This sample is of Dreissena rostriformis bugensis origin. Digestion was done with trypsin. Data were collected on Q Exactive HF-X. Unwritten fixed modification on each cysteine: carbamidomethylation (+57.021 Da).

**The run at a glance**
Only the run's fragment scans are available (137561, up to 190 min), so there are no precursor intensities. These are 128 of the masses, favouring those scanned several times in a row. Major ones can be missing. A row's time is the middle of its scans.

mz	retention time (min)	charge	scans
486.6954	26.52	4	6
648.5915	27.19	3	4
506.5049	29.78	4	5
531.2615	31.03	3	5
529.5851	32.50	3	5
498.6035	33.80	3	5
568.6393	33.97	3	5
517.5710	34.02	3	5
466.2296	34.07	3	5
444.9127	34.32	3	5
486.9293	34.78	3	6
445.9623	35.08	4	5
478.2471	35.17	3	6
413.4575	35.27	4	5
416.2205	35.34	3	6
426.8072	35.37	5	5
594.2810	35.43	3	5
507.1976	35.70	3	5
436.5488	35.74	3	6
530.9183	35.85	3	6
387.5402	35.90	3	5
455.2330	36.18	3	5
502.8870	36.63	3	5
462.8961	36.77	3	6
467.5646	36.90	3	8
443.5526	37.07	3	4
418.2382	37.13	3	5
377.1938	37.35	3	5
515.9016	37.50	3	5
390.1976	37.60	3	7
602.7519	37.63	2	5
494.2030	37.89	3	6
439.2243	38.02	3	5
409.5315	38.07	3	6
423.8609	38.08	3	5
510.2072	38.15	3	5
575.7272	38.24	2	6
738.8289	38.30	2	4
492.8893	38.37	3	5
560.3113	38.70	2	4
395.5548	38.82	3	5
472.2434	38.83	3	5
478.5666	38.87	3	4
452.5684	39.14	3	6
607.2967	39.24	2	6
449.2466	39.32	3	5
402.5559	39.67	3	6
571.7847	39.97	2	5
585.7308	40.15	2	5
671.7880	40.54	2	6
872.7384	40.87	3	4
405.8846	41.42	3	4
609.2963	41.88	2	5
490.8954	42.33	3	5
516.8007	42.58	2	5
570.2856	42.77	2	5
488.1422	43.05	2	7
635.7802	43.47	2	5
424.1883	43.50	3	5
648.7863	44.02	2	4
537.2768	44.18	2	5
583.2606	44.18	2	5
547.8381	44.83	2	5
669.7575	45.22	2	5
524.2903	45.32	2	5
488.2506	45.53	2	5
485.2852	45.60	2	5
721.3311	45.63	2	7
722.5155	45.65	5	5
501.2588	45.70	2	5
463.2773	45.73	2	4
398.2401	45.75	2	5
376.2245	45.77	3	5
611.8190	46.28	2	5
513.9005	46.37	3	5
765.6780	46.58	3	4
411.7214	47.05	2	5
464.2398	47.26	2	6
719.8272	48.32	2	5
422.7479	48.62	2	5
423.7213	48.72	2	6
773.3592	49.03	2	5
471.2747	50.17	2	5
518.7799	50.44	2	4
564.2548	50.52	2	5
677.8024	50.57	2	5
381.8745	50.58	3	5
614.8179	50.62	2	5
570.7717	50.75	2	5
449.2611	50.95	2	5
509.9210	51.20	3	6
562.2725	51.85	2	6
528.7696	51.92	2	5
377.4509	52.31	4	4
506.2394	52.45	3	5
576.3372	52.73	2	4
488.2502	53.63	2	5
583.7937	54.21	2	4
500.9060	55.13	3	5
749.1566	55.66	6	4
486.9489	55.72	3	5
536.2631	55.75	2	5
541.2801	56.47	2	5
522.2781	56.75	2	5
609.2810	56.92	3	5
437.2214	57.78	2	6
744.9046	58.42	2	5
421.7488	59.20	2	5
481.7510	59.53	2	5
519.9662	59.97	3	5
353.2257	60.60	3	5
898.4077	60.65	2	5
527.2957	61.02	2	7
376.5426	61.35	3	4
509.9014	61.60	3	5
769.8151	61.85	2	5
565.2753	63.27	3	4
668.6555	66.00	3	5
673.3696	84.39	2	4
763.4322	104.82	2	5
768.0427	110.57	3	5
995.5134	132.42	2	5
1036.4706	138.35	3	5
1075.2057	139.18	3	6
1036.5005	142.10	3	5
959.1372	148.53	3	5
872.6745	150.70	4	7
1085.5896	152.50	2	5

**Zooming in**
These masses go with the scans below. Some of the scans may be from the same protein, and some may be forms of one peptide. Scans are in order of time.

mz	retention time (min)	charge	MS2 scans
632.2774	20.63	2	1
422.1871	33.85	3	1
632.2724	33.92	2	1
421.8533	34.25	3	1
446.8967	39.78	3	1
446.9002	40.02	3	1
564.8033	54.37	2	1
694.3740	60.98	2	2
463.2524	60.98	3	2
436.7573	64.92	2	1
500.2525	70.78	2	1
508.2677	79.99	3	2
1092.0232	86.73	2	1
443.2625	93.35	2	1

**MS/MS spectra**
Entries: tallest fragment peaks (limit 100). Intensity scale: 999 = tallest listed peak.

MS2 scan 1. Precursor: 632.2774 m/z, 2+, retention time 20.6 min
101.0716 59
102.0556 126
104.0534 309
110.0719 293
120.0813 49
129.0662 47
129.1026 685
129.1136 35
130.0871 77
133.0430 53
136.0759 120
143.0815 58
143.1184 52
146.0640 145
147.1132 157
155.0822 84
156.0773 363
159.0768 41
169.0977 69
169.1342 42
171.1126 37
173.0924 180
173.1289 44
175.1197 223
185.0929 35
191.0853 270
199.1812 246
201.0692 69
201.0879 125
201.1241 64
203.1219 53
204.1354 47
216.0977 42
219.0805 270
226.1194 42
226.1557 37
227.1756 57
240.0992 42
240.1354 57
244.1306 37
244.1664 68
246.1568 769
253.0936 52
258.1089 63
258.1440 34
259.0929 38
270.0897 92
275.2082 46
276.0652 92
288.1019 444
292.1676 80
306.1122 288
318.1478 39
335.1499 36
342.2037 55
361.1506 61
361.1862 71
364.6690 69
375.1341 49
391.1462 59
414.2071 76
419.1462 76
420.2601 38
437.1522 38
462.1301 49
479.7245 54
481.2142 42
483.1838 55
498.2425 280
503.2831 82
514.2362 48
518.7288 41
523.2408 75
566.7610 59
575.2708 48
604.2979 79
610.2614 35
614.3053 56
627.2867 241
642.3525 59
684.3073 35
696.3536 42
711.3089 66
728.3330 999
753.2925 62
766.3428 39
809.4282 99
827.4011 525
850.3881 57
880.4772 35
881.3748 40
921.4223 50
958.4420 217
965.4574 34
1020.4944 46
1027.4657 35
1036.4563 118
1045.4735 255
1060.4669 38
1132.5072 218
Plausible peptides:
1. MSSMVTEHDAR, probability 99%
From: Tyrosine--tRNA ligase (DPMN_053315, A0A9D4CL67, Dreissena polymorpha)
Fragment matches:
102.0556 → E immonium
104.0534 → M immonium
110.0719 → H immonium
129.1136 → R immonium
173.1289 → internal VT-CO
175.1197 → y1
191.0853 → a2
201.0692 → b2-H2O
201.1241 → internal VT
219.0805 → b2
246.1568 → y2
253.0936 → internal HD
288.1019 → b3-H2O
306.1122 → b3
318.1478 → internal SMV
361.1862 → y3
364.6690 → y6^2
414.2071 → y7^2
419.1462 → b4-H2O
437.1522 → b4
479.7245 → y8^2
481.2142 → y4-NH3
483.1838 → internal TEHD
498.2425 → y4
514.2362 → y9-H2O^2
523.2408 → y9^2
566.7610 → y10^2
610.2614 → y5-NH3
627.2867 → y5
711.3089 → y6-NH3
728.3330 → y6
827.4011 → y7
958.4420 → y8
1027.4657 → y9-H2O
1045.4735 → y9
1132.5072 → y10

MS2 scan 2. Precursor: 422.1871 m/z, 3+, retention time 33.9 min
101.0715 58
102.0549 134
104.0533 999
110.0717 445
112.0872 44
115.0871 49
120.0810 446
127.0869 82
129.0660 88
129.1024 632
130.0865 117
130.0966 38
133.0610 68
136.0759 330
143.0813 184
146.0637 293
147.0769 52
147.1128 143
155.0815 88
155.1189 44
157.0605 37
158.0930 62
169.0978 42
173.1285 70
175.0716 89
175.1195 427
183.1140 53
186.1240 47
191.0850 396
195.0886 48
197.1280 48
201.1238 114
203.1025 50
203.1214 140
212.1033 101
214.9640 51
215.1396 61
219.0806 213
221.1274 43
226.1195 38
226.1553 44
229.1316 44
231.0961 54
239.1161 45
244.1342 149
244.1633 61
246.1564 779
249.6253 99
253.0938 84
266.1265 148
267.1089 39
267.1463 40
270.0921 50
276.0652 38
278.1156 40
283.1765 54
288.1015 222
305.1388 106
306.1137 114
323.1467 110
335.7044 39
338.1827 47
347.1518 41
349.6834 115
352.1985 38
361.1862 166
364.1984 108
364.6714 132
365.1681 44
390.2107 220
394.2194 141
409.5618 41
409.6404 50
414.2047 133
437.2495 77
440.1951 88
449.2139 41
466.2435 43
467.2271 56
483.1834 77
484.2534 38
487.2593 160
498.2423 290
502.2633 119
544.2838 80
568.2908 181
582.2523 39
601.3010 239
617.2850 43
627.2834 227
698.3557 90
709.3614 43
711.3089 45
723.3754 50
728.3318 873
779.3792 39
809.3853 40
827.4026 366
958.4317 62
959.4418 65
Plausible peptides:
1. MSSMVTEHDAR picked at isotope +1, probability 99%
From: Tyrosine--tRNA ligase (DPMN_053315, A0A9D4CL67, Dreissena polymorpha)
Fragment matches:
102.0549 → E immonium
104.0533 → M immonium
110.0717 → H immonium
112.0872 → R-NH3 immonium
147.0769 → internal SS-CO
157.0605 → internal SS-H2O
158.0930 → y1-NH3
173.1285 → internal VT-CO
175.0716 → internal SS
175.1195 → y1
183.1140 → internal VT-H2O
191.0850 → a2
201.1238 → internal VT
203.1025 → internal TE-CO
219.0806 → b2
229.1316 → y2-NH3
231.0961 → internal TE
239.1161 → internal EH-CO
246.1564 → y2
249.6253 → y4^2
253.0938 → internal HD
267.1089 → internal EH
278.1156 → a3
288.1015 → b3-H2O
305.1388 → y5-H2O^2
306.1137 → b3
361.1862 → y3
364.6714 → y6^2
414.2047 → y7^2
467.2271 → internal VTEH
483.1834 → internal TEHD
498.2423 → y4
627.2834 → y5
711.3089 → y6-NH3
728.3318 → y6
809.3853 → y7-H2O
827.4026 → y7

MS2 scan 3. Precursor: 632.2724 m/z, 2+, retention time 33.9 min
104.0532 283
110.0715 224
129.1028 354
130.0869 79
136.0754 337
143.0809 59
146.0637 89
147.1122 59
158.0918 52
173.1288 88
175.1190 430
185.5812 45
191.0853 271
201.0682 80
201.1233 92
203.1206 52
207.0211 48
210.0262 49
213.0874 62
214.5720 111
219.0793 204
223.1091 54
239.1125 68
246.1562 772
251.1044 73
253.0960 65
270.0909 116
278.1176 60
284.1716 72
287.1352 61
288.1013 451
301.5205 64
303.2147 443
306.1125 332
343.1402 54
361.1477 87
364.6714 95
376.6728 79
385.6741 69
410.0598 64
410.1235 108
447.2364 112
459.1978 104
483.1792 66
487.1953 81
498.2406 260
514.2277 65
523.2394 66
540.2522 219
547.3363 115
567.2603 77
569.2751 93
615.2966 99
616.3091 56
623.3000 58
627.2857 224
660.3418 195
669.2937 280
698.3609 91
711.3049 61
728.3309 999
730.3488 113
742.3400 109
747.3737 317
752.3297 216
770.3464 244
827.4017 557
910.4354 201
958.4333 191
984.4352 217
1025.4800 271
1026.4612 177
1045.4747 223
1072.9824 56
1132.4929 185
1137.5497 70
Same precursor as scan 1, but 13 min later. Recurring here: scan 1's y5, y6, y6^2, y7, y8, y9, y9^2 and y10.
Plausible peptides:
1. MSSMVTEHDAR, probability 90%
From: Tyrosine--tRNA ligase (DPMN_053315, A0A9D4CL67, Dreissena polymorpha)
Fragment matches:
104.0532 → M immonium
110.0715 → H immonium
158.0918 → y1-NH3
173.1288 → internal VT-CO
175.1190 → y1
191.0853 → a2
201.0682 → b2-H2O
201.1233 → internal VT
219.0793 → b2
246.1562 → y2
278.1176 → a3
288.1013 → b3-H2O
306.1125 → b3
364.6714 → y6^2
498.2406 → y4
514.2277 → y9-H2O^2
523.2394 → y9^2
627.2857 → y5
711.3049 → y6-NH3
728.3309 → y6
827.4017 → y7
958.4333 → y8
1045.4747 → y9
1132.4929 → y10

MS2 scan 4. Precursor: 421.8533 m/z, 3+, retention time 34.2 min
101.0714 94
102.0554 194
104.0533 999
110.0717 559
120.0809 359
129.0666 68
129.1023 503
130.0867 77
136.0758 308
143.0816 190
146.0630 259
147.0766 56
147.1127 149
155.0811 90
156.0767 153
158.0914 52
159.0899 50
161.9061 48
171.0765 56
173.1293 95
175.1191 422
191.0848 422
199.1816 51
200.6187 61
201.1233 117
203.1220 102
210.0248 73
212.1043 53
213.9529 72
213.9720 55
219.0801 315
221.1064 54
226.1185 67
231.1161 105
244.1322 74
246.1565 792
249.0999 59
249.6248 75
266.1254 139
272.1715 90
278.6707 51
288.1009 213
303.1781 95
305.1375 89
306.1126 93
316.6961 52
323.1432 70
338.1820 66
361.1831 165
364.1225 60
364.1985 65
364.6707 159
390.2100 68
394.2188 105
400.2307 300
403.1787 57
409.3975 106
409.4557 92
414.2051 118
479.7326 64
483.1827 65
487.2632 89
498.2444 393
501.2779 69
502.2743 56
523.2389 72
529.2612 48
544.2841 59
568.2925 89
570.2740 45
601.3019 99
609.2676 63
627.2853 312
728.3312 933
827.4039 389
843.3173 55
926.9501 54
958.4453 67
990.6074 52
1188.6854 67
The same neutral mass as scan 1, at another charge, but 14 min later. Shared peaks include that scan's y4, y5, y6, y6^2, y7, y7^2, y8 and y9^2.
Plausible peptides:
1. MSSMVTEHDAR, probability 99%
From: Tyrosine--tRNA ligase (DPMN_053315, A0A9D4CL67, Dreissena polymorpha)
Fragment matches:
102.0554 → E immonium
104.0533 → M immonium
110.0717 → H immonium
158.0914 → y1-NH3
173.1293 → internal VT-CO
175.1191 → y1
191.0848 → a2
201.1233 → internal VT
203.1220 → internal MV-CO
219.0801 → b2
231.1161 → internal MV
246.1565 → y2
249.6248 → y4^2
288.1009 → b3-H2O
305.1375 → y5-H2O^2
306.1126 → b3
361.1831 → y3
364.6707 → y6^2
414.2051 → y7^2
483.1827 → internal TEHD
498.2444 → y4
523.2389 → y9^2
627.2853 → y5
728.3312 → y6
827.4039 → y7
958.4453 → y8
Probably mixed in: KPGPGMPGGPGTGR, charge 3, m/z 422.55; its peaks: y4 390.2100, y5 487.2632, y6 544.2841, b6 568.2925, y7 601.3019

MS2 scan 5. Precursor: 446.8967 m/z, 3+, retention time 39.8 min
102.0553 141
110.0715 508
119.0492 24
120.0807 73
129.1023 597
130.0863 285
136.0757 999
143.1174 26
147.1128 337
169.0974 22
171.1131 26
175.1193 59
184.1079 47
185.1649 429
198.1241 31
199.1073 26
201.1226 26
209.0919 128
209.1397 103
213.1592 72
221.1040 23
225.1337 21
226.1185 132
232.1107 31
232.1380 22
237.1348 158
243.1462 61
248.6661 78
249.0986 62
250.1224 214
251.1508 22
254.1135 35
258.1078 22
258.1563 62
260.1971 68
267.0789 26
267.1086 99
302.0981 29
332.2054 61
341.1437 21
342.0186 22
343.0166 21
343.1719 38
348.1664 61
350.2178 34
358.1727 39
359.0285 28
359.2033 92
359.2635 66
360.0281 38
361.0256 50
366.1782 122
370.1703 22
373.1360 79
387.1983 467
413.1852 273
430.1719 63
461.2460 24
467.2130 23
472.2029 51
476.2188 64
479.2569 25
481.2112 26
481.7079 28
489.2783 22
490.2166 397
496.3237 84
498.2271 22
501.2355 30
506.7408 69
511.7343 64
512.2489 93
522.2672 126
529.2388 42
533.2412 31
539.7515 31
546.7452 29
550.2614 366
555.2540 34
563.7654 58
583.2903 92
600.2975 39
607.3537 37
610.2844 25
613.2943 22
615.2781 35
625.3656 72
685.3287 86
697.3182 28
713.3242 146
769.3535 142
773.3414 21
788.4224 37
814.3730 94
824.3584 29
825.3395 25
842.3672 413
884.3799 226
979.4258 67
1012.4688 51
Plausible peptides:
1. RTEYYEHVIK picked at isotope +1, probability 90%
From: Tyrosine--tRNA ligase (DPMN_053315, A0A9D4CL67, Dreissena polymorpha)
Fragment matches:
102.0553 → E immonium
110.0715 → H immonium
129.1023 → y1-H2O
130.0863 → y1-NH3
136.0757 → Y immonium
147.1128 → y1
185.1649 → internal VI-CO
209.1397 → internal HV-CO
213.1592 → internal VI
237.1348 → internal HV
248.6661 → y4^2
249.0986 → internal EH-H2O
258.1563 → b2
260.1971 → y2
267.1086 → internal EH
348.1664 → internal EHV-H2O
350.2178 → internal HVI
359.2033 → a3
359.2635 → y3
366.1782 → internal EHV
370.1703 → b3-NH3
387.1983 → b3
430.1719 → internal YEH
481.2112 → b7-H2O^2
481.7079 → b7-NH3^2
490.2166 → b7^2
496.3237 → y4
522.2672 → a4
529.2388 → internal YEHV
539.7515 → b8^2
550.2614 → b4
607.3537 → y5-H2O
625.3656 → y5
685.3287 → a5
713.3242 → b5
788.4224 → y6
814.3730 → a6
824.3584 → b6-H2O
825.3395 → b6-NH3
842.3672 → b6
979.4258 → b7

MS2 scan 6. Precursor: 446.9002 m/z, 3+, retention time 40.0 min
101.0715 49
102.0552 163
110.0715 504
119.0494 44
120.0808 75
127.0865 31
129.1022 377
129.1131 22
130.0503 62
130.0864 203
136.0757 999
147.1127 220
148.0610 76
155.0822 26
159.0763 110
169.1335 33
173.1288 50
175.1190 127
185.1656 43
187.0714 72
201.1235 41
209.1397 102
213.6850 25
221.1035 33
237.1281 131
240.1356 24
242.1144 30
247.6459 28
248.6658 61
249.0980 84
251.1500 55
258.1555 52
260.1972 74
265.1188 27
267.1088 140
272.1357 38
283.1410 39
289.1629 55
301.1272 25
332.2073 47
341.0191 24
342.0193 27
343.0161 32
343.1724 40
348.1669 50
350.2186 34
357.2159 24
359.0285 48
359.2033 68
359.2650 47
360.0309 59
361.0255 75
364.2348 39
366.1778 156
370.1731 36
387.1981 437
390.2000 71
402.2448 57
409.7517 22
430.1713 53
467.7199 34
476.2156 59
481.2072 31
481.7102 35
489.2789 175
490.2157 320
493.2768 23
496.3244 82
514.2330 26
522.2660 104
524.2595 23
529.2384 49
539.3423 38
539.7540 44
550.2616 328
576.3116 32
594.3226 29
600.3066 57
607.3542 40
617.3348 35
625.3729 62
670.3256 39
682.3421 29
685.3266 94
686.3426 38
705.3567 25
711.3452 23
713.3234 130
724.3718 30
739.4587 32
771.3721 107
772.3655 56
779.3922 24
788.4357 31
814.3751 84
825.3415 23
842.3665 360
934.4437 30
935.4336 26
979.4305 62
Plausible peptides:
1. RTEYYEHVIK picked at isotope +1, probability 99%
From: Tyrosine--tRNA ligase (DPMN_053315, A0A9D4CL67, Dreissena polymorpha)
Fragment matches:
102.0552 → E immonium
110.0715 → H immonium
129.1022 → y1-H2O
129.1131 → a1
130.0864 → y1-NH3
136.0757 → Y immonium
147.1127 → y1
248.6658 → y4^2
249.0980 → internal EH-H2O
258.1555 → b2
260.1972 → y2
267.1088 → internal EH
348.1669 → internal EHV-H2O
350.2186 → internal HVI
359.2033 → a3
359.2650 → y3
366.1778 → internal EHV
370.1731 → b3-NH3
387.1981 → b3
430.1713 → internal YEH
481.2072 → b7-H2O^2
481.7102 → b7-H2O^2+i
490.2157 → b7^2
496.3244 → y4
522.2660 → a4
529.2384 → internal YEHV
539.7540 → b8^2
550.2616 → b4
607.3542 → y5-H2O
625.3729 → y5
685.3266 → a5
713.3234 → b5
788.4357 → y6
814.3751 → a6
825.3415 → b6-NH3
842.3665 → b6
979.4305 → b7

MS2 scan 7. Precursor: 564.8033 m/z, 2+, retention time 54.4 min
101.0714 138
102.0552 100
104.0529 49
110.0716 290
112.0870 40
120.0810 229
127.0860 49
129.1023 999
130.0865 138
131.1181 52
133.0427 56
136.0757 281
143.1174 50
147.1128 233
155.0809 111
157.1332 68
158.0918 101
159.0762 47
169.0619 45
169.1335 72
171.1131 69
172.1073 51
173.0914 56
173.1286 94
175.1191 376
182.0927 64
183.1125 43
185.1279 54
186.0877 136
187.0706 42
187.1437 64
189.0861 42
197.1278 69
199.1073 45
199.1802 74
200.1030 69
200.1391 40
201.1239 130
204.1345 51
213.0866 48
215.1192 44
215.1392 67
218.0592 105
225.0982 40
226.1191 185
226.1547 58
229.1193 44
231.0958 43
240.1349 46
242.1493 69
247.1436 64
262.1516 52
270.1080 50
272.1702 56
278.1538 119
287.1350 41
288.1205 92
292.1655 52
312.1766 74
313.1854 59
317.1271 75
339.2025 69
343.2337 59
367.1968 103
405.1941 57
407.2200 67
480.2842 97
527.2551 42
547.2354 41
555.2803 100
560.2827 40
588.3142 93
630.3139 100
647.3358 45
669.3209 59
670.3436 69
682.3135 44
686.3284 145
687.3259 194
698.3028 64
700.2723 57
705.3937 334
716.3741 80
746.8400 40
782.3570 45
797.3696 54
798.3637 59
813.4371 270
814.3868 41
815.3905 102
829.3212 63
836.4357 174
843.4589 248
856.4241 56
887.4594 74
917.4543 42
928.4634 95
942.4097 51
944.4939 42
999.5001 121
Plausible peptides:
1. KYMPQLGYK picked at isotope +1, probability 99%
From: a variant or close relative of Tyrosine--tRNA ligase (DPMN_053315, A0A9D4CL67, Dreissena polymorpha)
Fragment matches:
101.0714 → Q immonium
104.0529 → M immonium
129.1023 → y1-H2O
130.0865 → y1-NH3
136.0757 → Y immonium
147.1128 → y1
292.1655 → b2
367.1968 → y3
405.1941 → b3-H2O
480.2842 → y4
630.3139 → b5-H2O
705.3937 → y6
836.4357 → y7
999.5001 → y8

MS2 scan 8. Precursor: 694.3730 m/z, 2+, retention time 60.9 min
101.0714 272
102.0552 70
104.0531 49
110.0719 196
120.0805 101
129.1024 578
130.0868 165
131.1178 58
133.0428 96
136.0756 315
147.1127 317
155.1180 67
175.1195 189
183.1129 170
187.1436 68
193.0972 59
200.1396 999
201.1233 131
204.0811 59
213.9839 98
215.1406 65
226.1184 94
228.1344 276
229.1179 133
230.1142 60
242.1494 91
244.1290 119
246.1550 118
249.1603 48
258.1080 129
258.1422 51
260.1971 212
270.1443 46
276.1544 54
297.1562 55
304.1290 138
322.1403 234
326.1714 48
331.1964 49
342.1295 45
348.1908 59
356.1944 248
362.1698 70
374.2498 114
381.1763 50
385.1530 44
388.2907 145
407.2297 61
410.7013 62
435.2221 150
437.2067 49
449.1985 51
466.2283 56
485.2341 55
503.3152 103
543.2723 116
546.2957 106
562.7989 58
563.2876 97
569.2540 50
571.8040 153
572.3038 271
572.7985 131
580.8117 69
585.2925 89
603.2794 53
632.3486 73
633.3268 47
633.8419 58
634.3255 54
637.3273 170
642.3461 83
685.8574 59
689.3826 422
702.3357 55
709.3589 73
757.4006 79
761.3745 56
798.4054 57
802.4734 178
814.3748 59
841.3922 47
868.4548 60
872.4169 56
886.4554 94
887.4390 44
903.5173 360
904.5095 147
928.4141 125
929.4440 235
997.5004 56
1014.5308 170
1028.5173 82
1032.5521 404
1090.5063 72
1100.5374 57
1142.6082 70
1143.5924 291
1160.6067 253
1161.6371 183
Plausible peptides:
1. NLQETLGEDKIK, probability 99%
From: Tyrosine--tRNA ligase (DPMN_053315, A0A9D4CL67, Dreissena polymorpha)
Fragment matches:
101.0714 → Q immonium
102.0552 → E immonium
129.1024 → y1-H2O
130.0868 → y1-NH3
147.1127 → y1
187.1436 → internal TL-CO
200.1396 → a2
215.1406 → internal TL
228.1344 → b2
230.1142 → internal QE-CO
242.1494 → internal LQ
244.1290 → internal DK
258.1080 → internal QE
260.1971 → y2
356.1944 → b3
388.2907 → y3
485.2341 → b4
503.3152 → y4
569.2540 → b5-NH3
571.8040 → y10-H2O^2
572.3038 → y10-NH3^2
580.8117 → y10^2
685.8574 → p-NH3^2
689.3826 → y6
802.4734 → y7
903.5173 → y8
1014.5308 → y9-H2O
1032.5521 → y9
1142.6082 → y10-H2O
1143.5924 → y10-NH3
1160.6067 → y10

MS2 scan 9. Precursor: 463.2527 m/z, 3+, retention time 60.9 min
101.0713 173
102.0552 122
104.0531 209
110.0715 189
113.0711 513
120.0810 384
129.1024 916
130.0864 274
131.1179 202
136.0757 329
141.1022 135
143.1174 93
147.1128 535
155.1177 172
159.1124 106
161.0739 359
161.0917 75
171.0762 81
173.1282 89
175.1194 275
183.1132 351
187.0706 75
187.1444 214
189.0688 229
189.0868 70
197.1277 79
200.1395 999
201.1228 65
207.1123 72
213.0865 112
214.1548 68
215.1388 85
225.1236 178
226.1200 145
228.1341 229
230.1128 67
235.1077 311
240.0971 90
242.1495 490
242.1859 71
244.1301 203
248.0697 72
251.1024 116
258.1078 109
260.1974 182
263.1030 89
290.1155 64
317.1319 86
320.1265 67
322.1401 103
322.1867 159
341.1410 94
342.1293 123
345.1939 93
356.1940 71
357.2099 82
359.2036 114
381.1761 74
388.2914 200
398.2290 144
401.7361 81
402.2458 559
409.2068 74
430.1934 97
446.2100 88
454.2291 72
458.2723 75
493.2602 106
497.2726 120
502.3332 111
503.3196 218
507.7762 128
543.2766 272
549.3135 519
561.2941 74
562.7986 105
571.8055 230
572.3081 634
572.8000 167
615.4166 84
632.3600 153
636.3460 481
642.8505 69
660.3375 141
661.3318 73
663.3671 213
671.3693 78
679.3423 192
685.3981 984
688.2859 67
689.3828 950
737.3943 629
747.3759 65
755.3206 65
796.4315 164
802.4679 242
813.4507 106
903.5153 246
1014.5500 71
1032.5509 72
Same neutral mass as scan 8, at another charge and at about the same time. Recurring here: that scan's y1, y2, y3, y4, y6, y7, y8 and y9.
Plausible peptides:
1. NLQETLGEDKIK, probability 99%
From: Tyrosine--tRNA ligase (DPMN_053315, A0A9D4CL67, Dreissena polymorpha)
Fragment matches:
101.0713 → Q immonium
102.0552 → E immonium
129.1024 → y1-H2O
130.0864 → y1-NH3
147.1128 → y1
200.1395 → a2
228.1341 → b2
242.1859 → y2-H2O
260.1974 → y2
345.1939 → y6^2
356.1940 → b3
388.2914 → y3
401.7361 → y7^2
430.1934 → internal GEDK
503.3196 → y4
507.7762 → y9-H2O^2
571.8055 → y10-H2O^2
632.3600 → y5
671.3693 → y6-H2O
689.3828 → y6
802.4679 → y7
903.5153 → y8
1014.5500 → y9-H2O
1032.5509 → y9
Probably mixed in: GMTSFGAVR, charge 2, m/z 463.23; its peaks: y1 175.1194, b2 189.0688, b3 290.1155, y4 402.2458, y5 549.3135, y6 636.3460, y7 737.3943

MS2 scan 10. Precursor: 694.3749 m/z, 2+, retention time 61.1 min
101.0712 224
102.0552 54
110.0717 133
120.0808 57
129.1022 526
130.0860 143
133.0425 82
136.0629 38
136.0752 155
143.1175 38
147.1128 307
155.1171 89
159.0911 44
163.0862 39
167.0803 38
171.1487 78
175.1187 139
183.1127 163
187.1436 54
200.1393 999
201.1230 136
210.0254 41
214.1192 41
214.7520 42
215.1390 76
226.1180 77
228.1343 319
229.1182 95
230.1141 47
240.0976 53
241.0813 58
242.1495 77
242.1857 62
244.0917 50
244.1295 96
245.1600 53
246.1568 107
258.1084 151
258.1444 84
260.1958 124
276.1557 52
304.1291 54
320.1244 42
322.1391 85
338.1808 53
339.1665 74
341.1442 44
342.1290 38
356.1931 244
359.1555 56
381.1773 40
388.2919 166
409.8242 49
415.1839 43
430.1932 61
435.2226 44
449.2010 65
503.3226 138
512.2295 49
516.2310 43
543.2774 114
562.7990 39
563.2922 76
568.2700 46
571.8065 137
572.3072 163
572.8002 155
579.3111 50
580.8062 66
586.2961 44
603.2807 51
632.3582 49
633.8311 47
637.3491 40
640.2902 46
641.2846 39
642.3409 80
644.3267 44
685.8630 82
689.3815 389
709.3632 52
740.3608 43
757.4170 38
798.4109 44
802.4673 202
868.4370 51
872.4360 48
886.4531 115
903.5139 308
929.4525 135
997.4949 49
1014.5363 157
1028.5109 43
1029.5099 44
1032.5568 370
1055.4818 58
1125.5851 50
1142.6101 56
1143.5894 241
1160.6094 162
The same neutral mass as scan 9, in a different charge state and at about the same time. The peaks in common include scan 9's y2, y3, y4, y5, y6, y7, y8 and y9.
Plausible peptides:
1. NLQETLGEDKIK, probability 99%
From: Tyrosine--tRNA ligase (DPMN_053315, A0A9D4CL67, Dreissena polymorpha)
Fragment matches:
101.0712 → Q immonium
102.0552 → E immonium
129.1022 → y1-H2O
130.0860 → y1-NH3
147.1128 → y1
187.1436 → internal TL-CO
200.1393 → a2
215.1390 → internal TL
228.1343 → b2
230.1141 → internal QE-CO
240.0976 → internal QE-H2O
242.1495 → internal LQ
242.1857 → y2-H2O
244.1295 → internal DK
258.1084 → internal QE
260.1958 → y2
338.1808 → b3-H2O
339.1665 → b3-NH3
341.1442 → internal QET-H2O
356.1931 → b3
359.1555 → internal QET
388.2919 → y3
415.1839 → internal LGED
430.1932 → internal GEDK
503.3226 → y4
568.2700 → b5-H2O
571.8065 → y10-H2O^2
572.3072 → y10-H2O^2+i
580.8062 → y10^2
632.3582 → y5
637.3491 → y11^2
685.8630 → p-NH3^2
689.3815 → y6
802.4673 → y7
903.5139 → y8
1014.5363 → y9-H2O
1032.5568 → y9
1142.6101 → y10-H2O
1143.5894 → y10-NH3
1160.6094 → y10

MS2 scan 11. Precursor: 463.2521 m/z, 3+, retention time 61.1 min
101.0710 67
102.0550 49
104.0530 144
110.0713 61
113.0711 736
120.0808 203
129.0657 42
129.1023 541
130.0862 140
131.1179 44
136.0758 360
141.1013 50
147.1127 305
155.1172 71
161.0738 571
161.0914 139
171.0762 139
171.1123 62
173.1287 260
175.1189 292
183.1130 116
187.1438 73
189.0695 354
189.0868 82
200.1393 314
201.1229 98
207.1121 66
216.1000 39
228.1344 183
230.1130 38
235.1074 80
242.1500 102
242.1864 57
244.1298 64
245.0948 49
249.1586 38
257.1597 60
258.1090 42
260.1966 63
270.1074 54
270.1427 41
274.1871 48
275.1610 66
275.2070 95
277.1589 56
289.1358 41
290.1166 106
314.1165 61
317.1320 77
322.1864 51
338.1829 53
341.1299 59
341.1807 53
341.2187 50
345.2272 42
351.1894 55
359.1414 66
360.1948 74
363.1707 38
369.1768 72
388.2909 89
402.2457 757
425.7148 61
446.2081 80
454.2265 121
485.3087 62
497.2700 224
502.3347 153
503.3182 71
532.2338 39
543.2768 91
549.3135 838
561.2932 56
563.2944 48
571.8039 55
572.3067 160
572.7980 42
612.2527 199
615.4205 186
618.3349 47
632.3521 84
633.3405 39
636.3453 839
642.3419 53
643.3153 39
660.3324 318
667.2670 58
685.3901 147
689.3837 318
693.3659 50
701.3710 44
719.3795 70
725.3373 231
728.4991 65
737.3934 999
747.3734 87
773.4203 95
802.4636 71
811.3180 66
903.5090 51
The same neutral mass as scan 10, at another charge and at about the same time. Recurring here: scan 10's b2, y1, y2, y3, y4, y6, y7 and y8.
Plausible peptides:
1. NLQETLGEDKIK, probability 90%
From: Tyrosine--tRNA ligase (DPMN_053315, A0A9D4CL67, Dreissena polymorpha)
Fragment matches:
101.0710 → Q immonium
102.0550 → E immonium
129.1023 → y1-H2O
130.0862 → y1-NH3
147.1127 → y1
200.1393 → a2
228.1344 → b2
242.1864 → y2-H2O
260.1966 → y2
338.1829 → b3-H2O
388.2909 → y3
485.3087 → y4-H2O
503.3182 → y4
571.8039 → y10-H2O^2
689.3837 → y6
802.4636 → y7
903.5090 → y8
Probably mixed in: GMTSFGAVR, charge 2, m/z 463.23; its peaks: y1 175.1189, b2 189.0695, y2 274.1871, b3 290.1166, y4 402.2457, y5 549.3135, y6 636.3453, y7 737.3934

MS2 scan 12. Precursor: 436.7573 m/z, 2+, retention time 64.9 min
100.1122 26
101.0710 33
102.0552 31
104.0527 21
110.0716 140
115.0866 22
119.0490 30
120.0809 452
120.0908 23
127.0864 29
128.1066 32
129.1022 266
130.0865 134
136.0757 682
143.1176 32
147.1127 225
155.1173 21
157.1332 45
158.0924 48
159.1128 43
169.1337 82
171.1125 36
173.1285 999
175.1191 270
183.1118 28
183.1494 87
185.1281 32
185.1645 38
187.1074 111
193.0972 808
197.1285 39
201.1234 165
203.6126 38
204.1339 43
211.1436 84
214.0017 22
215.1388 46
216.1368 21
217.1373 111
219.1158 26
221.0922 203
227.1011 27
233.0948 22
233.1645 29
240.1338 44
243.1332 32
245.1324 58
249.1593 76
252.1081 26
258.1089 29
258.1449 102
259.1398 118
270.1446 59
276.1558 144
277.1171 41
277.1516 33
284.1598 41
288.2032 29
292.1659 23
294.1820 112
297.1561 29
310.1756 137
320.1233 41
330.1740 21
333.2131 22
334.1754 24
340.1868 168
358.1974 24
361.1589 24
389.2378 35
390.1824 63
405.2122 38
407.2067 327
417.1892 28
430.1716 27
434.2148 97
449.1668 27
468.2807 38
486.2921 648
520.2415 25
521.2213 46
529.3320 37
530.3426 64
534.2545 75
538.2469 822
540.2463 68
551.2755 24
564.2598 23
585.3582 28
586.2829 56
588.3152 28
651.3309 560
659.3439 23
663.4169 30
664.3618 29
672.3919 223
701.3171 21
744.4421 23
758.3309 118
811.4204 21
Plausible peptides:
1. SISVPLEK, probability 99%
From: a variant or close relative of Tyrosine--tRNA ligase (DPMN_053315, A0A9D4CL67, Dreissena polymorpha)
Fragment matches:
102.0552 → E immonium
129.1022 → y1-H2O
130.0865 → y1-NH3
147.1127 → y1
173.1285 → a2
183.1118 → b2-H2O
201.1234 → b2
258.1449 → y2-H2O
270.1446 → b3-H2O
276.1558 → y2
284.1598 → internal SVP
340.1868 → internal PLE
389.2378 → y3
468.2807 → y4-H2O
486.2921 → y4
585.3582 → y5
672.3919 → y6

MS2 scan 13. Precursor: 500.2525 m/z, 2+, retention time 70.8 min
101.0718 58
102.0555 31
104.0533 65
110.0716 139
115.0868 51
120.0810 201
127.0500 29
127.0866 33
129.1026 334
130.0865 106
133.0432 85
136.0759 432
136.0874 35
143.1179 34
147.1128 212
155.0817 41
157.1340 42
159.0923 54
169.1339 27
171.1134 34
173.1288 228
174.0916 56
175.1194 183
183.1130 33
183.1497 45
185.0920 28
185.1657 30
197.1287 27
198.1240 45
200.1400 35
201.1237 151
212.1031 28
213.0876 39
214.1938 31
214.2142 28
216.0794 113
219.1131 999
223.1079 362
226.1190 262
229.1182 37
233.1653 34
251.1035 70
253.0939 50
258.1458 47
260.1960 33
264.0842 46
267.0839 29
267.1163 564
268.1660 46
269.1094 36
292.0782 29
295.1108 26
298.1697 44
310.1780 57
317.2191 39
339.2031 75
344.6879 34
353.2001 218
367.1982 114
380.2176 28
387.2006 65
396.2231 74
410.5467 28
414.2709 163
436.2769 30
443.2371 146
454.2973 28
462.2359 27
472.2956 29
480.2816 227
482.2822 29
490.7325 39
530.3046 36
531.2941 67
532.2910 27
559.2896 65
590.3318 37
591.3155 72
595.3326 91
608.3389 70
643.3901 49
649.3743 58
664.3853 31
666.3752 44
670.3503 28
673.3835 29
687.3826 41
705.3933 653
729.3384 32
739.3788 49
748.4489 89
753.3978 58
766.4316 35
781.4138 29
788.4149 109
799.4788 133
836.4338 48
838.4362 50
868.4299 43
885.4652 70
Plausible peptides:
1. YMPQLGYK, probability 99%
From: a variant or close relative of Tyrosine--tRNA ligase (DPMN_053315, A0A9D4CL67, Dreissena polymorpha)
Fragment matches:
101.0718 → Q immonium
104.0533 → M immonium
129.1026 → y1-H2O
130.0865 → y1-NH3
136.0759 → Y immonium
147.1128 → y1
267.1163 → a2
295.1108 → b2
310.1780 → y2
339.2031 → internal PQL
344.6879 → y6-NH3^2
353.2001 → y6^2
367.1982 → y3
396.2231 → internal PQLG
462.2359 → internal QLGY
480.2816 → y4
559.2896 → internal PQLGY
591.3155 → y5-NH3
608.3389 → y5
705.3933 → y6
836.4338 → y7

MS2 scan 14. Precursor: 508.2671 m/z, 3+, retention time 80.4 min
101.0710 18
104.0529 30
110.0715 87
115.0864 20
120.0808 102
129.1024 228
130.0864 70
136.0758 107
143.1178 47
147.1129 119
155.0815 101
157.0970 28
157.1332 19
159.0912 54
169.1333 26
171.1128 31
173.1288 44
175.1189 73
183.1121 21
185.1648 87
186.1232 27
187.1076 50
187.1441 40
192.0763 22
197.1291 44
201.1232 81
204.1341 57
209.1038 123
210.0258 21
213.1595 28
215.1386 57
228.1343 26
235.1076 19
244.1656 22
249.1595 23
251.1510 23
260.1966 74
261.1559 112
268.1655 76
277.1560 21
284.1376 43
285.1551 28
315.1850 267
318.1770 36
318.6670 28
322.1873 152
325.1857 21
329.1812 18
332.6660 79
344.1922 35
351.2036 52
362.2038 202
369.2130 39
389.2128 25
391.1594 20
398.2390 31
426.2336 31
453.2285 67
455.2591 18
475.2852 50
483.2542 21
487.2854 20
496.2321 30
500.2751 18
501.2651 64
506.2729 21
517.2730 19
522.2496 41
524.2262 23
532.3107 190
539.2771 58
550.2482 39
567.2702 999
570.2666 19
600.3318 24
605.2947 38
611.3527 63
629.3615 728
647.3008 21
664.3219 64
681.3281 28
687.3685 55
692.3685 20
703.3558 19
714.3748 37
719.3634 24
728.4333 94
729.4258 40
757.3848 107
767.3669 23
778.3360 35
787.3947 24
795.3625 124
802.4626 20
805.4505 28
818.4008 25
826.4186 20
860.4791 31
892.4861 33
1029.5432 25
Plausible peptides:
1. AHLMNPMVPGLTGGK, probability 99%
From: Tyrosine--tRNA ligase (DPMN_053315, A0A9D4CL67, Dreissena polymorpha)
Fragment matches:
104.0529 → M immonium
110.0715 → H immonium
129.1024 → y1-H2O
130.0864 → y1-NH3
143.1178 → internal GL-CO
147.1129 → y1
155.0815 → internal PG
169.1333 → internal VP-CO
171.1128 → internal GL
186.1232 → y2-H2O
187.1076 → y2-NH3
187.1441 → internal LT-CO
197.1291 → internal VP
204.1341 → y2
209.1038 → b2
215.1386 → internal LT
251.1510 → internal HL
261.1559 → y3
268.1655 → internal PGL
284.1376 → b5^2
315.1850 → y7^2
322.1873 → b3
329.1812 → internal GLTG
332.6660 → b6^2
344.1922 → y4-H2O
362.2038 → y4
369.2130 → internal PGLT
426.2336 → internal PGLTG
453.2285 → b4
475.2852 → y5
483.2542 → internal PGLTGG
496.2321 → internal HLMN
532.3107 → y6
539.2771 → a5
550.2482 → b5-NH3
567.2702 → b5
611.3527 → y7-H2O
629.3615 → y7
647.3008 → b6-NH3
664.3219 → b6
728.4333 → y8
767.3669 → a7
778.3360 → b7-NH3
795.3625 → b7

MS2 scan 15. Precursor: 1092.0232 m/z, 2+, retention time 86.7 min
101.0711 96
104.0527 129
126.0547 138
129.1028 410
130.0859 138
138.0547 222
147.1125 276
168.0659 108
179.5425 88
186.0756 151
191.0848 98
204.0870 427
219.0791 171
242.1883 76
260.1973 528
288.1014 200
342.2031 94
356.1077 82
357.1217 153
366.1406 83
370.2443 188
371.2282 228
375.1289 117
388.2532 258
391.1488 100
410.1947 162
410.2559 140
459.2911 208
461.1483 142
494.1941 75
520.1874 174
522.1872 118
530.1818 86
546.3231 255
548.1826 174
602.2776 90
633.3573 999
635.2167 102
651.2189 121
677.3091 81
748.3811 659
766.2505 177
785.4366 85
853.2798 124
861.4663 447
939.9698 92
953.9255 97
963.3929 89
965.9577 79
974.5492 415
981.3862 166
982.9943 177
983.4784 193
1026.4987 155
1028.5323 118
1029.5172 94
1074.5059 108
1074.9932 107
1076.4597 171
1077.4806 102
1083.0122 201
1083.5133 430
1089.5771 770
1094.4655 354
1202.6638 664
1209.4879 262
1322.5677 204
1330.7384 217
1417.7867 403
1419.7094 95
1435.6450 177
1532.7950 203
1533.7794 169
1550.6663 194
Plausible peptides:
1. MSSSEEDSKIDLLDSSAQLK, probability 99%
From: Tyrosine--tRNA ligase (DPMN_053315, A0A9D4CL67, Dreissena polymorpha)
Fragment matches:
101.0711 → Q immonium
104.0527 → M immonium
129.1028 → y1-H2O
130.0859 → y1-NH3
147.1125 → y1
191.0848 → a2
219.0791 → b2
260.1973 → y2
288.1014 → b3-H2O
342.2031 → internal IDL
370.2443 → y3-H2O
371.2282 → y3-NH3
375.1289 → b4-H2O
388.2532 → y3
459.2911 → y4
461.1483 → internal SEED
522.1872 → b5
546.3231 → y5
633.3573 → y6
651.2189 → b6
748.3811 → y7
766.2505 → b7
853.2798 → b8
861.4663 → y8
953.9255 → b18-NH3^2
974.5492 → y9
981.3862 → b9
982.9943 → y18^2
1026.4987 → y19^2
1076.4597 → b10-H2O
1083.0122 → p-H2O^2
1083.5133 → p-NH3^2
1089.5771 → y10
1094.4655 → b10
1202.6638 → y11
1209.4879 → b11
1322.5677 → b12
1330.7384 → y12
1417.7867 → y13
1435.6450 → b13
1532.7950 → y14
1550.6663 → b14

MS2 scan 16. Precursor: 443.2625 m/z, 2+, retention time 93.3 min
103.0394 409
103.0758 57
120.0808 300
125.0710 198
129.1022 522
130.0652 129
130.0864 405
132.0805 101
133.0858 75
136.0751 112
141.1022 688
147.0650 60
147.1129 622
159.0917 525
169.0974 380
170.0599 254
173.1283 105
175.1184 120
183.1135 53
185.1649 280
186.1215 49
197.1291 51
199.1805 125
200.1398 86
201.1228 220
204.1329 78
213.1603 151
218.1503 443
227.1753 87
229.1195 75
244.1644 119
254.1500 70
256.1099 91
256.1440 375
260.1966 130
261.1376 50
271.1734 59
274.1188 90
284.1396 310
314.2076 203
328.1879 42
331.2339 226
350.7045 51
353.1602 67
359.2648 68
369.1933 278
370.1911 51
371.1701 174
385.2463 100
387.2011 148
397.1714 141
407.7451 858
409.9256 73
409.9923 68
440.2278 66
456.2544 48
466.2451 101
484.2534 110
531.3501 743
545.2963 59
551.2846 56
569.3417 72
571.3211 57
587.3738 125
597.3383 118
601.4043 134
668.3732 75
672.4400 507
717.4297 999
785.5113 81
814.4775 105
Plausible peptides:
1. APWSLLAK, probability 99%
From: Tyrosine--tRNA ligase (DPMN_053315, A0A9D4CL67, Dreissena polymorpha)
Fragment matches:
129.1022 → y1-H2O
130.0864 → y1-NH3
141.1022 → a2
147.1129 → y1
159.0917 → W immonium
169.0974 → b2
199.1805 → internal LL-CO
200.1398 → y2-H2O
201.1228 → y2-NH3
218.1503 → y2
227.1753 → internal LL
256.1099 → internal WS-H2O
256.1440 → internal PW-CO
274.1188 → internal WS
284.1396 → internal PW
314.2076 → y3-NH3
331.2339 → y3
350.7045 → y6-NH3^2
353.1602 → internal PWS-H2O
369.1933 → internal WSL-H2O
371.1701 → internal PWS
385.2463 → internal SLLA
387.2011 → internal WSL
407.7451 → y7^2
484.2534 → internal PWSL
531.3501 → y5
597.3383 → internal PWSLL
668.3732 → b6
717.4297 → y6
814.4775 → y7

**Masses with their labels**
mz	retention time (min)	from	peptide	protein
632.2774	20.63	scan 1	MSSMVTEHDAR	Tyrosine--tRNA ligase (A0A9D4CL67)
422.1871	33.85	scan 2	MSSMVTEHDAR picked at isotope +1	Tyrosine--tRNA ligase (A0A9D4CL67)
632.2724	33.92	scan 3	MSSMVTEHDAR	Tyrosine--tRNA ligase (A0A9D4CL67)
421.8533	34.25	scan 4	MSSMVTEHDAR	Tyrosine--tRNA ligase (A0A9D4CL67)
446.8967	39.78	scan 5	RTEYYEHVIK picked at isotope +1	Tyrosine--tRNA ligase (A0A9D4CL67)
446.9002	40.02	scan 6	RTEYYEHVIK picked at isotope +1	Tyrosine--tRNA ligase (A0A9D4CL67)
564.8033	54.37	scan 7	KYMPQLGYK picked at isotope +1	a variant or close relative of Tyrosine--tRNA ligase (A0A9D4CL67)
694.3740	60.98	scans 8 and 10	NLQETLGEDKIK	Tyrosine--tRNA ligase (A0A9D4CL67)
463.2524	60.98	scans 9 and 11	NLQETLGEDKIK	Tyrosine--tRNA ligase (A0A9D4CL67)
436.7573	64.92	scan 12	SISVPLEK	a variant or close relative of Tyrosine--tRNA ligase (A0A9D4CL67)
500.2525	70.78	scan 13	YMPQLGYK	a variant or close relative of Tyrosine--tRNA ligase (A0A9D4CL67)
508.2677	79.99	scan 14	AHLMNPMVPGLTGGK	Tyrosine--tRNA ligase (A0A9D4CL67)
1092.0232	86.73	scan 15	MSSSEEDSKIDLLDSSAQLK	Tyrosine--tRNA ligase (A0A9D4CL67)
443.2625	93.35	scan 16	APWSLLAK	Tyrosine--tRNA ligase (A0A9D4CL67)

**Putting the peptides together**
- Scans 1, 2, 3, 4, 5, 6, 7, 8, 9, 10, 11, 12, 13, 14, 15 and 16: 9 peptides of Tyrosine--tRNA ligase (DPMN_053315, A0A9D4CL67, Dreissena polymorpha) or of its close relatives.